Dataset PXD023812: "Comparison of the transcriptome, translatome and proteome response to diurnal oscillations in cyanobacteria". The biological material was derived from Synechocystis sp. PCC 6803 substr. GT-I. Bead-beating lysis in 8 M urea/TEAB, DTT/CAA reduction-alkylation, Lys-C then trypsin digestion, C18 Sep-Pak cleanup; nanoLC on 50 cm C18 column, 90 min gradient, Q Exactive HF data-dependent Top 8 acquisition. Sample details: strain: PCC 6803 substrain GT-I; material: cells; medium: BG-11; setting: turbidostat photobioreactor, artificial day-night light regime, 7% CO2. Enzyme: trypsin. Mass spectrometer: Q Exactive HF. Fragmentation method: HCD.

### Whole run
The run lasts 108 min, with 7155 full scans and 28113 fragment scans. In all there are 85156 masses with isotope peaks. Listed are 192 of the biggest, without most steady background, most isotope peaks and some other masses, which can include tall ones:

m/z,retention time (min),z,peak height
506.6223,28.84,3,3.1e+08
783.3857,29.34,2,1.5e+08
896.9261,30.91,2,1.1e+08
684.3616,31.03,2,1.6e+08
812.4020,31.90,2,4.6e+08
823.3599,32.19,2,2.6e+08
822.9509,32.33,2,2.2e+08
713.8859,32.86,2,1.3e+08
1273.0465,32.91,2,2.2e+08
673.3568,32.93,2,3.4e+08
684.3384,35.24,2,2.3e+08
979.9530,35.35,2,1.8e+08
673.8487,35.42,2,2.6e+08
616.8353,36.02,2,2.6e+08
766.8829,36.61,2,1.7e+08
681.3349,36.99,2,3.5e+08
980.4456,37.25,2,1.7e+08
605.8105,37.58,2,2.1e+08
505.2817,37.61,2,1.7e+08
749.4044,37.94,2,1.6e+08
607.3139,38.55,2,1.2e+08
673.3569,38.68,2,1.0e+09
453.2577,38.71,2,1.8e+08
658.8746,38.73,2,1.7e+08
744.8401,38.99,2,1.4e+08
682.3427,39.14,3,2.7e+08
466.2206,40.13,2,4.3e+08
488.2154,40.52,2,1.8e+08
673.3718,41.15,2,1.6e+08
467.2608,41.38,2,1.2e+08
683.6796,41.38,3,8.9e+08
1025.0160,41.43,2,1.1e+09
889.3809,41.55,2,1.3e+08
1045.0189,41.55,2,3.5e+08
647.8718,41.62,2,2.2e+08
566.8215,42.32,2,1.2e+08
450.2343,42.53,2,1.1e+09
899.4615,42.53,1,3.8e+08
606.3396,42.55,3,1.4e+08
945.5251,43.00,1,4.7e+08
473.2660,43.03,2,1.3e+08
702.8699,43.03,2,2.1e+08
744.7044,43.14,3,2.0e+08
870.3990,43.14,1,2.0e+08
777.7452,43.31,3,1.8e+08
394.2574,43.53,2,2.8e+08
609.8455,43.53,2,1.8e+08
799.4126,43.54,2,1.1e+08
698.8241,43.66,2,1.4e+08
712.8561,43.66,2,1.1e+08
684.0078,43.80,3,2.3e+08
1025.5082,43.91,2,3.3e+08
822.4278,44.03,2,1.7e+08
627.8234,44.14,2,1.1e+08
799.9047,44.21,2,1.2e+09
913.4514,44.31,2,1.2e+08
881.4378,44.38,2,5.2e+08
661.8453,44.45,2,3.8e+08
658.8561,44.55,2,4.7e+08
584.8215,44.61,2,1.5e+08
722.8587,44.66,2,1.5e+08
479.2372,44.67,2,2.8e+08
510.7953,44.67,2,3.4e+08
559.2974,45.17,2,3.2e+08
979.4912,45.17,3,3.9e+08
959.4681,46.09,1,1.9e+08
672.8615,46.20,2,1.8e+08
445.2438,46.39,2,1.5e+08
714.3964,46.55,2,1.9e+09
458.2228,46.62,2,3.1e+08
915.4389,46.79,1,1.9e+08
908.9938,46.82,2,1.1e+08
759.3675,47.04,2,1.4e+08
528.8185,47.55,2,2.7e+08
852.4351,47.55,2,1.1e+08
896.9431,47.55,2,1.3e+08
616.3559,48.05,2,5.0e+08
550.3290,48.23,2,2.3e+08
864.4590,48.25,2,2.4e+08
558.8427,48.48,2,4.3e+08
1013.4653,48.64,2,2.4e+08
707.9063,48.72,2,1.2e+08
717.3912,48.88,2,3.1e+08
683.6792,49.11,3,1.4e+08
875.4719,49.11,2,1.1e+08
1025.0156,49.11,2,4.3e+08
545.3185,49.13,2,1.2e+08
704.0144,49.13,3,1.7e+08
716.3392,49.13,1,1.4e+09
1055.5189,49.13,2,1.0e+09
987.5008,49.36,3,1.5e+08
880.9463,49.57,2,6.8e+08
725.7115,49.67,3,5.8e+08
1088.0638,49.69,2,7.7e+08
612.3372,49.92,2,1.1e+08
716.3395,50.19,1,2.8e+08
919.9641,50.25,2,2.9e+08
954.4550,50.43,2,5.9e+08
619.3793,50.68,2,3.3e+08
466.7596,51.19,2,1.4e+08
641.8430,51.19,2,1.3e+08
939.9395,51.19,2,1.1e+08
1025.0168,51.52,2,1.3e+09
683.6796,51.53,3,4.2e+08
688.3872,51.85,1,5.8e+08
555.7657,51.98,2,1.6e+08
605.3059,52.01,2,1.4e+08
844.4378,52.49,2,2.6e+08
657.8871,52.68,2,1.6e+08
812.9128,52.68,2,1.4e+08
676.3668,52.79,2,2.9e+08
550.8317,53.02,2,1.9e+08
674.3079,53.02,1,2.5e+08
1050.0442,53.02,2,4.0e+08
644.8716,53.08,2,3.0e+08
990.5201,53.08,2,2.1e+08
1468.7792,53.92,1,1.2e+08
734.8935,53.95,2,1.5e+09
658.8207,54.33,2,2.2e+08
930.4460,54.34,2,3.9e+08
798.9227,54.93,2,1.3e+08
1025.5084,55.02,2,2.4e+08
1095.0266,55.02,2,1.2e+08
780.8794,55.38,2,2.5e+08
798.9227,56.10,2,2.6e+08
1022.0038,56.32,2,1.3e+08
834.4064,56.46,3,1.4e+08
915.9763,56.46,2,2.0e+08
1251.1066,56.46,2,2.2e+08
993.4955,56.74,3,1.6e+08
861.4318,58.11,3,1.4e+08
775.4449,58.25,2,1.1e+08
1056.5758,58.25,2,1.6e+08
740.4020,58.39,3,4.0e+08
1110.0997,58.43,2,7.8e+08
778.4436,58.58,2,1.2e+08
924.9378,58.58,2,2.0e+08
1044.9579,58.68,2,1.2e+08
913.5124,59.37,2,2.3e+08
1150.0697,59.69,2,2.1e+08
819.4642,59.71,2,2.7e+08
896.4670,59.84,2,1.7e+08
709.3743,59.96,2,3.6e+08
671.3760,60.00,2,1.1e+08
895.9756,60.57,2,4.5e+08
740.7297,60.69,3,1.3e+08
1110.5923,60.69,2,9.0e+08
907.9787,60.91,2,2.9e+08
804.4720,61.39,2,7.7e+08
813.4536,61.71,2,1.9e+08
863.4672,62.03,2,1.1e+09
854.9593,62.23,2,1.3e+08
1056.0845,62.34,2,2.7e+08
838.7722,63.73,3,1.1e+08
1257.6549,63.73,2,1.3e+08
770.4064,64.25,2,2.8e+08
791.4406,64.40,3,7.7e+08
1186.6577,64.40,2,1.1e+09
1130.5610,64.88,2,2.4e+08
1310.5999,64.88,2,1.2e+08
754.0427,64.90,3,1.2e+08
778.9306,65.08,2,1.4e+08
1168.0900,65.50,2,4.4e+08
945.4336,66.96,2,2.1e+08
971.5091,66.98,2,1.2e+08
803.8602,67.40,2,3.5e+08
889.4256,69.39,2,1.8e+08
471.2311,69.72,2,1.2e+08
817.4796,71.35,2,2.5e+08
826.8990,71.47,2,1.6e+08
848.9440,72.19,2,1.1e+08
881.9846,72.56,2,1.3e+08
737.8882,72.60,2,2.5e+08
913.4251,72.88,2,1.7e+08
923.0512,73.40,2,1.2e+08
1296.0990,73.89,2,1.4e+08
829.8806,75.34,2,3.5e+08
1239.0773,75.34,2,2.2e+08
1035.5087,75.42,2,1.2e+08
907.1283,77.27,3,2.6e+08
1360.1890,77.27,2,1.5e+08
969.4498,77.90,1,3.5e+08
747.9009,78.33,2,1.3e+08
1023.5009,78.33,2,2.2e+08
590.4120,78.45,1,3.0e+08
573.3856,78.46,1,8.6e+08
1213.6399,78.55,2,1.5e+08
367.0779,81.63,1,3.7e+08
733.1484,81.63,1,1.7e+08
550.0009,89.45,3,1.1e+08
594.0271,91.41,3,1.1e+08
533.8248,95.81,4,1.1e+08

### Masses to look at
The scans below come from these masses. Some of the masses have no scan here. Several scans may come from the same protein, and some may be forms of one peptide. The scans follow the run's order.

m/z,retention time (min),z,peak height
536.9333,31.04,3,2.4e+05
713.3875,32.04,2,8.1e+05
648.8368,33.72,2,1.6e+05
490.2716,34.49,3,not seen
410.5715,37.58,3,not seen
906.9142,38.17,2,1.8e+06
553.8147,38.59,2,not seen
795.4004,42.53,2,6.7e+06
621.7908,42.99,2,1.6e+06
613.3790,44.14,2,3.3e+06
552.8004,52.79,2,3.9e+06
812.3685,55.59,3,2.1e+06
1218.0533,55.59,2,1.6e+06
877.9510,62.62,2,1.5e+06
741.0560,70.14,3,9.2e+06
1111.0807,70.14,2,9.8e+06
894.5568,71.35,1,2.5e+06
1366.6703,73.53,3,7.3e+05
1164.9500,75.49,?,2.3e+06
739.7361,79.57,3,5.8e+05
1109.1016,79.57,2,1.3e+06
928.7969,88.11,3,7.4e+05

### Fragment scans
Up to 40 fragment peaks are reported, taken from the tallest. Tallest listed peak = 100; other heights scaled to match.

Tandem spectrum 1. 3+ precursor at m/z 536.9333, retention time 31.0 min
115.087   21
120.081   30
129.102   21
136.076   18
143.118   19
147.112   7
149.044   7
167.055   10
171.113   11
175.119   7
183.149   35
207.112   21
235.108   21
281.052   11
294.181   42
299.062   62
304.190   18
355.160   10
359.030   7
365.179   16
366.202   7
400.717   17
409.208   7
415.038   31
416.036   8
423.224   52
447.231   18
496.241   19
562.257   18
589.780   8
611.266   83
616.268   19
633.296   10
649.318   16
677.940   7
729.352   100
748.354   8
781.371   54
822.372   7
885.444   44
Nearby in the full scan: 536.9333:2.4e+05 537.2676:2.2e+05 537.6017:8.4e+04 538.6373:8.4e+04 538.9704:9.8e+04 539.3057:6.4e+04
Peak assignments: 120.081 = imm(F), 129.102 = y1-H2O, 143.118 = GL-CO internal, 147.112 = y1, 171.113 = GL internal, 294.181 = y2, 365.179 = b6^2, 409.208 = y3, 496.241 = y4, 611.266 = y5, 729.352 = b6, 748.354 = y13^2, 781.371 = y7, 885.444 = b8
Top hit: IQRTDDVGLN[+0.9840]SDFK
How sure: 0.99

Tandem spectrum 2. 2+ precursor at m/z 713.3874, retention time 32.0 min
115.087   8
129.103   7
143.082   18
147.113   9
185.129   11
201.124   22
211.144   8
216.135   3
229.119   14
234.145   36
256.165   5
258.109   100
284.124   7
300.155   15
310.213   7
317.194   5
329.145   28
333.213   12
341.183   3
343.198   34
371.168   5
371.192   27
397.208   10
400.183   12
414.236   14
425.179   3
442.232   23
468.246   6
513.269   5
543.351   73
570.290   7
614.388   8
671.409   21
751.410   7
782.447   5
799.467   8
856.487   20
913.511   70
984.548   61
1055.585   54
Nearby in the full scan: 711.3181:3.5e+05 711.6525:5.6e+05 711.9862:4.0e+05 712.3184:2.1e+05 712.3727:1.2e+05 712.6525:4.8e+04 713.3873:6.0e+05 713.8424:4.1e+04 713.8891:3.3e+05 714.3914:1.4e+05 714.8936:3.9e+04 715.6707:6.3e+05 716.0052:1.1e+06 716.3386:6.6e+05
Peak assignments: 115.087 = a2, 129.103 = y1-H2O, 143.082 = b2, 147.113 = y1, 185.129 = IA internal, 201.124 = DI-CO internal, 211.144 = PL internal, 216.135 = y2-H2O, 229.119 = DI internal, 234.145 = y2, 256.165 = IAA internal, 258.109 = b3, 300.155 = ADI internal, 310.213 = PLV internal, 333.213 = y3, 343.198 = a4, 371.192 = b4, 414.236 = a5, 442.232 = b5, 513.269 = b6, 543.351 = y5, 570.290 = b7, 614.388 = y6, 671.409 = y7, 782.447 = y8-NH3, 799.467 = y8, 856.487 = y9, 913.511 = y10, 984.548 = y11, 1055.585 = y12
Top hit: AADIAAGGQGAPLVSK
How sure: 0.99

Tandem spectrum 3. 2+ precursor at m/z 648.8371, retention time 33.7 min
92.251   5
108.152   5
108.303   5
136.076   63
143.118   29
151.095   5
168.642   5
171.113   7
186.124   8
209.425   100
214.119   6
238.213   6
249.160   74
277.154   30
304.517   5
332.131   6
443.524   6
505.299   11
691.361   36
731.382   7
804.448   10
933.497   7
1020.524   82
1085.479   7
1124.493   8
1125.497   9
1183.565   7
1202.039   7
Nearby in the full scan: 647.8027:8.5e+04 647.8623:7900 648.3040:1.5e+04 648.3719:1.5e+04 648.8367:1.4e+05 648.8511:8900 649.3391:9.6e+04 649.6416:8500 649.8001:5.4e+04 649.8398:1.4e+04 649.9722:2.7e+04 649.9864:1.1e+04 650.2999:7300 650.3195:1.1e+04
Peak assignments: 136.076 = imm(Y), 143.118 = LG-CO internal, 171.113 = LG internal, 249.160 = a2, 277.154 = b2, 505.299 = y5, 691.361 = y7, 804.448 = y8, 933.497 = y9, 1020.524 = y10, 1183.565 = y11
Top hit: IYSELGEGTSIK
How sure: 0.99

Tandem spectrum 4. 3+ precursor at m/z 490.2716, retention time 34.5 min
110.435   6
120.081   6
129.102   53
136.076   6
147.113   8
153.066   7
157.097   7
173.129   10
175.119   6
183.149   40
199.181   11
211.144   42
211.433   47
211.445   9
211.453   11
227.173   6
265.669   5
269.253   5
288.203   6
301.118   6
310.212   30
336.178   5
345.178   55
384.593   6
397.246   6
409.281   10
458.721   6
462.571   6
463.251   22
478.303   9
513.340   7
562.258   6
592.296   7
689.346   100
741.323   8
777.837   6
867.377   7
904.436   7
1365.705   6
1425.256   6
Peak assignments: 129.102 = a2, 147.113 = y1, 157.097 = b2, 183.149 = PI-CO internal, 211.144 = PI internal, 310.212 = VPI internal, 345.178 = y7^2, 409.281 = VPIV internal, 463.251 = y5, 592.296 = y6, 689.346 = y7, 904.436 = y9
Top hit: GVPIVVSQPESASAK
How sure: 0.90

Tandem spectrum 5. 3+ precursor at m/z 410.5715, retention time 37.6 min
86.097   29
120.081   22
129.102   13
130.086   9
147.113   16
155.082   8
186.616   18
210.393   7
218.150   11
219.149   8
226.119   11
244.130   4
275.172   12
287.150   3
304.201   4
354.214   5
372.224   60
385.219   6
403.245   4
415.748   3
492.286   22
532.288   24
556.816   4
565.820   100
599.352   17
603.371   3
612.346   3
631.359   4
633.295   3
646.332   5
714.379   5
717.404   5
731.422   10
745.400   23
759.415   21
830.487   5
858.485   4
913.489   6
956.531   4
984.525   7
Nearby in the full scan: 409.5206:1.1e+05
Peak assignments: 86.097 = imm(L/I), 120.081 = imm(F), 129.102 = y1-H2O, 130.086 = y1-NH3, 147.113 = y1, 714.379 = y6, 717.404 = a6, 745.400 = b6
Top hit: LRFVNDQLPK
How sure: 0.80

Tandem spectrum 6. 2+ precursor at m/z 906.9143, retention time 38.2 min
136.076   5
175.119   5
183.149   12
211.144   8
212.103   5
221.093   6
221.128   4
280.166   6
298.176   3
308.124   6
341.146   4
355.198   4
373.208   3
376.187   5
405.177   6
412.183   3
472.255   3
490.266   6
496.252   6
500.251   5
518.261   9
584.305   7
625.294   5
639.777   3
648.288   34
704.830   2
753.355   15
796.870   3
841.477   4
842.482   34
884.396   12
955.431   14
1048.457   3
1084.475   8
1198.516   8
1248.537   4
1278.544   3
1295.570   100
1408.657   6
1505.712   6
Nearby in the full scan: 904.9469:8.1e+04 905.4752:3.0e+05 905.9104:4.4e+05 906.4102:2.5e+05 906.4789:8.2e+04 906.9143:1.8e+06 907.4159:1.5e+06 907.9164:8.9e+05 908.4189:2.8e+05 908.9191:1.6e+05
Peak assignments: 136.076 = imm(Y), 175.119 = y1, 183.149 = PL-CO internal, 211.144 = PL internal, 212.103 = PN internal, 221.093 = b2, 280.166 = SPL-H2O internal, 298.176 = SPL internal, 308.124 = b3, 341.146 = PNE internal, 355.198 = GSPL internal, 405.177 = b4, 412.183 = PNEA internal, 490.266 = a5, 496.252 = y4, 500.251 = b5-H2O, 518.261 = b5, 625.294 = y5, 639.777 = y11-NH3^2, 648.288 = y11^2, 704.830 = y12^2, 753.355 = y6, 796.870 = y14^2, 884.396 = y7, 955.431 = y8, 1084.475 = y9, 1198.516 = y10, 1278.544 = y11-NH3, 1295.570 = y11, 1408.657 = y12, 1505.712 = y13
Top hit: YGSPLPNEAMQESYAR
How sure: 0.99

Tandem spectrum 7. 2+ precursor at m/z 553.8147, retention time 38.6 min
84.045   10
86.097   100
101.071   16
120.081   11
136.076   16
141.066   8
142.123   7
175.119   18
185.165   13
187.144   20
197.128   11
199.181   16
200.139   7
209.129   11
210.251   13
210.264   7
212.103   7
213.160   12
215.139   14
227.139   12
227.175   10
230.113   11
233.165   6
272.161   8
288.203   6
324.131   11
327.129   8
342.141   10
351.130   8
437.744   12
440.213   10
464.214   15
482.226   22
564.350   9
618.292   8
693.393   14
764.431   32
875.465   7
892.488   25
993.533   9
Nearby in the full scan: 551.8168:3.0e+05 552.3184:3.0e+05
Peak assignments: 84.045 = imm(E-H2O), 86.097 = imm(L/I), 101.071 = imm(Q), 136.076 = imm(Y), 175.119 = y1, 187.144 = a2, 197.128 = b2-H2O, 199.181 = LL-CO internal, 212.103 = TQ-H2O internal, 215.139 = b2, 227.175 = LL internal, 230.113 = TQ internal, 288.203 = y2, 437.744 = y7-H2O^2, 564.350 = y4, 693.393 = y5, 764.431 = y6, 875.465 = y7-NH3, 892.488 = y7, 993.533 = y8
Top hit: LTQAEYLLR
How sure: 0.99

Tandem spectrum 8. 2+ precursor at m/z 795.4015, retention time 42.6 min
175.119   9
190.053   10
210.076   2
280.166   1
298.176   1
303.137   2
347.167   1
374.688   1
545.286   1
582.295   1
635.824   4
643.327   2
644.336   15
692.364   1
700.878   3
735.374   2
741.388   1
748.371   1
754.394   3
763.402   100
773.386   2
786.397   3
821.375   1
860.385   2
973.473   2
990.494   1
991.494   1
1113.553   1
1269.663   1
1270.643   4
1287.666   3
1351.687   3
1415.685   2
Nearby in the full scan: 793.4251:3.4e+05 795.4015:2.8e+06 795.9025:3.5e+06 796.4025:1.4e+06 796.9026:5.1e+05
Peak assignments: 175.119 = y1, 190.053 = b1, 280.166 = PTV-H2O internal, 298.176 = PTV internal, 303.137 = b2, 347.167 = y3, 374.688 = y7^2, 545.286 = y10^2, 582.295 = b5-H2O, 635.824 = y12-NH3^2, 644.336 = y12^2, 692.364 = y13-NH3^2, 700.878 = y13^2, 748.371 = y7, 763.402 = precursor-CH4SO^2, 786.397 = precursor-H2O^2, 860.385 = y8-NH3, 973.473 = y9-NH3, 990.494 = y9, 991.494 = y9 isotope, 1269.663 = y12-H2O, 1270.643 = y12-NH3, 1287.666 = y12, 1351.687 = b13-CH4SO, 1415.685 = b13
Top hit: [+42.0106]-M[+15.9949]IPTVIETSGRGDR
How sure: 0.99

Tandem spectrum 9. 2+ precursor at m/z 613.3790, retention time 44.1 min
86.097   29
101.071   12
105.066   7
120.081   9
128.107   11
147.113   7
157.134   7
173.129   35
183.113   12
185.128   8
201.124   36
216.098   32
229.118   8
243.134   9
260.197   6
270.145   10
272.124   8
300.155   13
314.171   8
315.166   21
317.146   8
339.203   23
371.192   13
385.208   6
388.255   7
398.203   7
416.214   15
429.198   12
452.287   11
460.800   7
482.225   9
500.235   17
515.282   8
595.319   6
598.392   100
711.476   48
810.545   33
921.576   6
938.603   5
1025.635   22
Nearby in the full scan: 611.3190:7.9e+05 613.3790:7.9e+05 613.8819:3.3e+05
Peak assignments: 86.097 = imm(L/I), 101.071 = imm(Q), 147.113 = y1, 173.129 = a2, 183.113 = b2-H2O, 201.124 = b2, 216.098 = SQ internal, 260.197 = y2, 270.145 = b3-H2O, 315.166 = SQV internal, 317.146 = TSQ internal, 339.203 = PLQ internal, 388.255 = y3, 398.203 = b4-H2O, 416.214 = b4, 452.287 = IPLQ internal, 515.282 = b5, 598.392 = y5, 711.476 = y6, 810.545 = y7, 921.576 = y8-NH3, 938.603 = y8, 1025.635 = y9
Top hit: VTSQVIPLQLK
How sure: 0.99

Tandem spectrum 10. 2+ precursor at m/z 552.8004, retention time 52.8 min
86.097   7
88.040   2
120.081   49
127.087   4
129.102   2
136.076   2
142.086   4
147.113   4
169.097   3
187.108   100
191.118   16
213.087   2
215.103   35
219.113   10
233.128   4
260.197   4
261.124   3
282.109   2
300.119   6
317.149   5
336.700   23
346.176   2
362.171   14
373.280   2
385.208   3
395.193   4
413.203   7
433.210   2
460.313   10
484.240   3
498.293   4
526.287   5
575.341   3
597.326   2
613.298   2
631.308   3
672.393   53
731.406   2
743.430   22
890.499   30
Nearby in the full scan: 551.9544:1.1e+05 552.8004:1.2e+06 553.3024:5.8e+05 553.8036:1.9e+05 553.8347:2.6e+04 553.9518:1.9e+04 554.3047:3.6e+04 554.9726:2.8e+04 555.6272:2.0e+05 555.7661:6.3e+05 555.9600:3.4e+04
Peak assignments: 86.097 = imm(L/I), 88.040 = a1, 120.081 = imm(F), 129.102 = y1-H2O, 147.113 = y1, 169.097 = AP internal, 187.108 = a2, 191.118 = FA-CO internal, 213.087 = PD internal, 215.103 = b2, 219.113 = FA internal, 260.197 = y2, 282.109 = PDS-H2O internal, 300.119 = PDS internal, 336.700 = y6^2, 362.171 = b3, 373.280 = y3, 413.203 = PDSL internal, 433.210 = b4, 460.313 = y4, 526.287 = PDSLL internal, 575.341 = y5, 672.393 = y6, 743.430 = y7, 890.499 = y8
Top hit: DVFAPDSLLK
How sure: 0.99

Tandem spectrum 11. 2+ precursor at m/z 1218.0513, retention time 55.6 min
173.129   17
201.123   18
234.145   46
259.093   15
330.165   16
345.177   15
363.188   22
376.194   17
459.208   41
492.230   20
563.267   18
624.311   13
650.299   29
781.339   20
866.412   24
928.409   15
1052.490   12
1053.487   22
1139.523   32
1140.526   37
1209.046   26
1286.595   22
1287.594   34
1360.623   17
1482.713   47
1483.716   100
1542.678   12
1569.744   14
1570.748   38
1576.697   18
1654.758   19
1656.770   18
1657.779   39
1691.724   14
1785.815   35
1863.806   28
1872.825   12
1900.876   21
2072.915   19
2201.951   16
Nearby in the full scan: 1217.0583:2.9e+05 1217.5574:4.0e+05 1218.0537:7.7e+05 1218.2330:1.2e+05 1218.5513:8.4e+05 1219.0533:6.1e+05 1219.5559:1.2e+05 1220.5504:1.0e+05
Peak assignments: 173.129 = a2, 201.123 = b2, 234.145 = y2, 259.093 = EE internal, 330.165 = b3, 345.177 = y3-H2O, 363.188 = y3, 459.208 = b4, 492.230 = y4, 563.267 = y5, 650.299 = y6, 781.339 = y7, 928.409 = y8, 1209.046 = precursor-H2O^2, 1360.623 = b12, 1576.697 = y13, 1654.758 = b14, 1691.724 = y14, 1785.815 = b15, 1863.806 = y16, 1872.825 = b16, 2072.915 = b18, 2201.951 = b19
Top hit: SLEEITADTERDFFMSAEESK
How sure: 0.99

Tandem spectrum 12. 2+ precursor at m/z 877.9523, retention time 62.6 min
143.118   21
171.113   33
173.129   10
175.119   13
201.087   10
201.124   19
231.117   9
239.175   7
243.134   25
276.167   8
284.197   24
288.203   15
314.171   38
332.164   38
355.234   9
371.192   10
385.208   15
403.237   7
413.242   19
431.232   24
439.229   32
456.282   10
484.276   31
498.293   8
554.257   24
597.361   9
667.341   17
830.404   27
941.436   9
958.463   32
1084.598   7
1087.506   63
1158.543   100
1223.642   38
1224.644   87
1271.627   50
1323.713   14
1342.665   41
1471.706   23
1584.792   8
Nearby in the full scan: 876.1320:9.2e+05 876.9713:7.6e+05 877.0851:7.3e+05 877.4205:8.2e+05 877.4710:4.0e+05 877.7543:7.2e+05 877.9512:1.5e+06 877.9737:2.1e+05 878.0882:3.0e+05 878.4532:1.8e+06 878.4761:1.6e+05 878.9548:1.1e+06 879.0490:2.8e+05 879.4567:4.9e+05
Peak assignments: 143.118 = a2, 171.113 = b2, 175.119 = y1, 201.087 = EA internal, 243.134 = LE internal, 276.167 = y2, 284.197 = b3, 314.171 = LEA internal, 385.208 = EALA internal, 413.242 = b4, 439.229 = y3, 456.282 = a5, 484.276 = b5, 554.257 = y4, 597.361 = b6, 667.341 = y5, 830.404 = y6, 941.436 = y7-NH3, 958.463 = y7, 1087.506 = y8, 1158.543 = y9, 1271.627 = y10, 1342.665 = y11, 1471.706 = y12, 1584.792 = y13
Top hit: AVLEALAEQYLDYTR
How sure: 0.99

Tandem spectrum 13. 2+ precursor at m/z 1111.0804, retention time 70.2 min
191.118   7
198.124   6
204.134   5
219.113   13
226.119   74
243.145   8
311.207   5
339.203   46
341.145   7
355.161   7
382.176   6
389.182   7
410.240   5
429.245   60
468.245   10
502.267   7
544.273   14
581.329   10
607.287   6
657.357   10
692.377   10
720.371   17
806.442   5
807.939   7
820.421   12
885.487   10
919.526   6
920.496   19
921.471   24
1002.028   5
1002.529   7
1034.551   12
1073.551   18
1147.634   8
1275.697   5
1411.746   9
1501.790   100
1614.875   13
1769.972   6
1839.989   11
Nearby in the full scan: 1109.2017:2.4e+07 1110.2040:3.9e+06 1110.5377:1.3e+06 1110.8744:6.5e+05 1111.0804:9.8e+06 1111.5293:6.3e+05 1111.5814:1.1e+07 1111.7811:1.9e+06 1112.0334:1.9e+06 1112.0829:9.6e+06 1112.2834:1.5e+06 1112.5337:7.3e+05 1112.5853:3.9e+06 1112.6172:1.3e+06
Peak assignments: 191.118 = a2, 198.124 = PQ-CO internal, 204.134 = y2, 219.113 = b2, 226.119 = PQ internal, 339.203 = PQL internal, 341.145 = DPQ internal, 355.161 = PEQ internal, 382.176 = b3, 389.182 = YPQ internal, 429.245 = y4, 468.245 = QLPE internal, 502.267 = YPQL internal, 544.273 = y5, 581.329 = PEQLI internal, 607.287 = b5, 657.357 = y6, 692.377 = a6, 720.371 = b6, 807.939 = y14^2, 820.421 = y7, 920.496 = y16^2, 921.471 = y8, 1002.028 = y17^2, 1002.529 = y17^2 isotope, 1034.551 = y9, 1147.634 = y10, 1275.697 = y11, 1501.790 = y13, 1614.875 = y14, 1839.989 = y16
Top hit: AFYPQLPEQLITYLDPQGK
How sure: 0.99

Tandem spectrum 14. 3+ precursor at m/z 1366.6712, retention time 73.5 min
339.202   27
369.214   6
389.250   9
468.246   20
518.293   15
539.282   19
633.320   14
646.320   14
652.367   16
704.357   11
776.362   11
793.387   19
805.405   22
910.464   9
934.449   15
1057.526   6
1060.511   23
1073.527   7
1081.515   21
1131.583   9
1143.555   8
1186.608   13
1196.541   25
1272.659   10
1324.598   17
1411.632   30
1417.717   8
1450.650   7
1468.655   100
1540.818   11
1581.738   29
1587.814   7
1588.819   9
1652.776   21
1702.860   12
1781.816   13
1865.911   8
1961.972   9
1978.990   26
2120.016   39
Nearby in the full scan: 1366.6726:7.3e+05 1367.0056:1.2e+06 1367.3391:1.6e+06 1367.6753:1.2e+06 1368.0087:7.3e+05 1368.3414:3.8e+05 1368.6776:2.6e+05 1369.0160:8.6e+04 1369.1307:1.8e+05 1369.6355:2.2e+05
Peak assignments: 339.202 = PLQ internal, 369.214 = PTGI internal, 389.250 = y3, 468.246 = PLQE internal, 518.293 = y4, 539.282 = PLQEA internal, 633.320 = y5, 646.320 = b6, 652.367 = PLQEAL internal, 704.357 = y6, 776.362 = b7-NH3, 793.387 = b7, 805.405 = y7, 934.449 = y8, 1060.511 = y19^2, 1081.515 = y9, 1131.583 = b10, 1196.541 = y10, 1324.598 = y11, 1411.632 = y12, 1417.717 = b13, 1450.650 = y13-H2O, 1468.655 = y13, 1581.738 = y14, 1587.814 = b15, 1588.819 = b15 isotope, 1652.776 = y15, 1781.816 = y16, 1865.911 = b17, 1961.972 = b18-NH3, 1978.990 = b18, 2120.016 = y19
Top hit: NYPTGIFPLQSAQGIDYLPLQEALGSQDFETADEITR
How sure: 0.99

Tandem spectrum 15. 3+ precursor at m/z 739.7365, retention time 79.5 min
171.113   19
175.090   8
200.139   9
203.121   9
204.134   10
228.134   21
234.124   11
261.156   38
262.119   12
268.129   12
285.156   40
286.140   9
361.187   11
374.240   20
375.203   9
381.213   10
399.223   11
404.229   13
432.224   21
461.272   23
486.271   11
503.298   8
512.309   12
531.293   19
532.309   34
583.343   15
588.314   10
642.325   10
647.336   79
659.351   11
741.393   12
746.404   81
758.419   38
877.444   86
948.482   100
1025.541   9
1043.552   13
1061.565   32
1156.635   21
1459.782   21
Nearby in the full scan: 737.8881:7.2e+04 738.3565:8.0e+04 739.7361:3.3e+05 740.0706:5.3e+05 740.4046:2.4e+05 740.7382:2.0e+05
Peak assignments: 171.113 = b2, 200.139 = IN-CO internal, 204.134 = y2, 228.134 = IN internal, 234.124 = NF-CO internal, 261.156 = y3, 262.119 = NF internal, 268.129 = b3-NH3, 285.156 = b3, 286.140 = PTS internal, 361.187 = NFV internal, 374.240 = y4, 375.203 = INF internal, 399.223 = PTSL internal, 404.229 = a4, 432.224 = b4, 461.272 = y5, 503.298 = a5, 512.309 = PTSLL internal, 531.293 = b5, 532.309 = y6, 583.343 = PTSLLA internal, 642.325 = b6-NH3, 647.336 = y7, 659.351 = b6, 741.393 = b7-NH3, 746.404 = y8, 758.419 = b7, 877.444 = y9, 948.482 = y10, 1025.541 = b10-H2O, 1043.552 = b10, 1061.565 = y11, 1156.635 = b11, 1459.782 = y15
Top hit: GINFVQVPTSLLAMVDASIGGK
How sure: 0.99

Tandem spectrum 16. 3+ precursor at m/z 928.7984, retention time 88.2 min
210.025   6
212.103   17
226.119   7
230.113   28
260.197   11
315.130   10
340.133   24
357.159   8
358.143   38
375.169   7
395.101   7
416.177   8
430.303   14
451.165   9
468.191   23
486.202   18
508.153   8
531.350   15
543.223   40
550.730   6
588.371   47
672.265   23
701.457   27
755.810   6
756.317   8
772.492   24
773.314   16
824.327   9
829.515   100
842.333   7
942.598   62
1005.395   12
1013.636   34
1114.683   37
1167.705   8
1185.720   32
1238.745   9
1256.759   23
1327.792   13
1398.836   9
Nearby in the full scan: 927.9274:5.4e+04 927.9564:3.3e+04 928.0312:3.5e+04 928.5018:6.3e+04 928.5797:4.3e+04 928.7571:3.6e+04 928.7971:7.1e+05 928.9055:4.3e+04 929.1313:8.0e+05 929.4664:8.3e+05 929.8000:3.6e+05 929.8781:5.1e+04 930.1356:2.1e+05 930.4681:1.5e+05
Peak assignments: 212.103 = TQ-H2O internal, 230.113 = TQ internal, 260.197 = y2, 315.130 = QGE internal, 340.133 = b3-H2O, 358.143 = b3, 416.177 = TQGE internal, 430.303 = y4, 468.191 = b4-H2O, 486.202 = b4, 531.350 = y5, 543.223 = b5, 588.371 = y6, 672.265 = b6, 701.457 = y7, 772.492 = y8, 773.314 = b7, 829.515 = y9, 842.333 = b8-H2O, 942.598 = y10, 1005.395 = b9-H2O, 1013.636 = y11, 1114.683 = y12, 1167.705 = y13-H2O, 1185.720 = y13, 1238.745 = y14-H2O, 1256.759 = y14, 1327.792 = y15, 1398.836 = y16
Top hit: C[+39.9949]LTQGETSYYAEAAAATALGALGTGLLK
How sure: 0.70

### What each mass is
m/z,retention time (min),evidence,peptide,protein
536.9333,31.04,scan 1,IQRTDDVGLN[+0.9840]SDFK,anmK
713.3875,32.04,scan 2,AADIAAGGQGAPLVSK,anmK
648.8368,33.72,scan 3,IYSELGEGTSIK,histidine kinase (Q6YS03)
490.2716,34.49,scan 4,GVPIVVSQPESASAK,mrp
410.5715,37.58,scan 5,LRFVNDQLPK (uncertain),"epsB, if the peptide is right"
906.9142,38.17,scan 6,YGSPLPNEAMQESYAR,epsB
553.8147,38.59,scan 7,LTQAEYLLR,histidine kinase (Q6YS03)
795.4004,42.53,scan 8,[+42.0106]-M[+15.9949]IPTVIETSGRGDR,clpP1
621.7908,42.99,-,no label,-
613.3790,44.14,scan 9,VTSQVIPLQLK,ape2
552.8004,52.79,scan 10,DVFAPDSLLK,Slr1852 protein (P73603)
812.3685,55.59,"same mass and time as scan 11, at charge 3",SLEEITADTERDFFMSAEESK,clpP1
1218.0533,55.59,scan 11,SLEEITADTERDFFMSAEESK,clpP1
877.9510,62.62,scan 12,AVLEALAEQYLDYTR,epsB
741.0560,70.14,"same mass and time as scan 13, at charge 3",AFYPQLPEQLITYLDPQGK,slr1573
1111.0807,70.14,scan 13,AFYPQLPEQLITYLDPQGK,slr1573
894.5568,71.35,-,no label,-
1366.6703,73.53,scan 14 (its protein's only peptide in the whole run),NYPTGIFPLQSAQGIDYLPLQEALGSQDFETADEITR,sll0558 (rests on one peptide)
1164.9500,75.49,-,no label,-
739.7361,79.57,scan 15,GINFVQVPTSLLAMVDASIGGK,aroB
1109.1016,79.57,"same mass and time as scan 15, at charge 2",GINFVQVPTSLLAMVDASIGGK,aroB
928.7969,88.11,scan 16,C[+39.9949]LTQGETSYYAEAAAATALGALGTGLLK (uncertain),"ape2, if the peptide is right"

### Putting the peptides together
- Scans 1 and 2: 2 peptides of Anhydro-N-acetylmuramic acid kinase (anmK, P74706). These scans cover residues 137-152 and 331-344 of its 387 residues.
- Scans 3 and 7: 2 peptides of histidine kinase (slr6001, Q6YS03). These scans cover residues 228-236 and 697-708 of its 862 residues.
- Scans 6 and 12: 2 peptides of Exopolysaccharide export protein (epsB, P72877). These scans cover residues 169-183 and 511-526 of its 756 residues. Scan 5 may belong here too.
- Scans 8 and 11: 2 peptides of ATP-dependent Clp protease proteolytic subunit 1 (clpP1, P54416). These scans cover residues 1-14 and 159-179 of its 198 residues.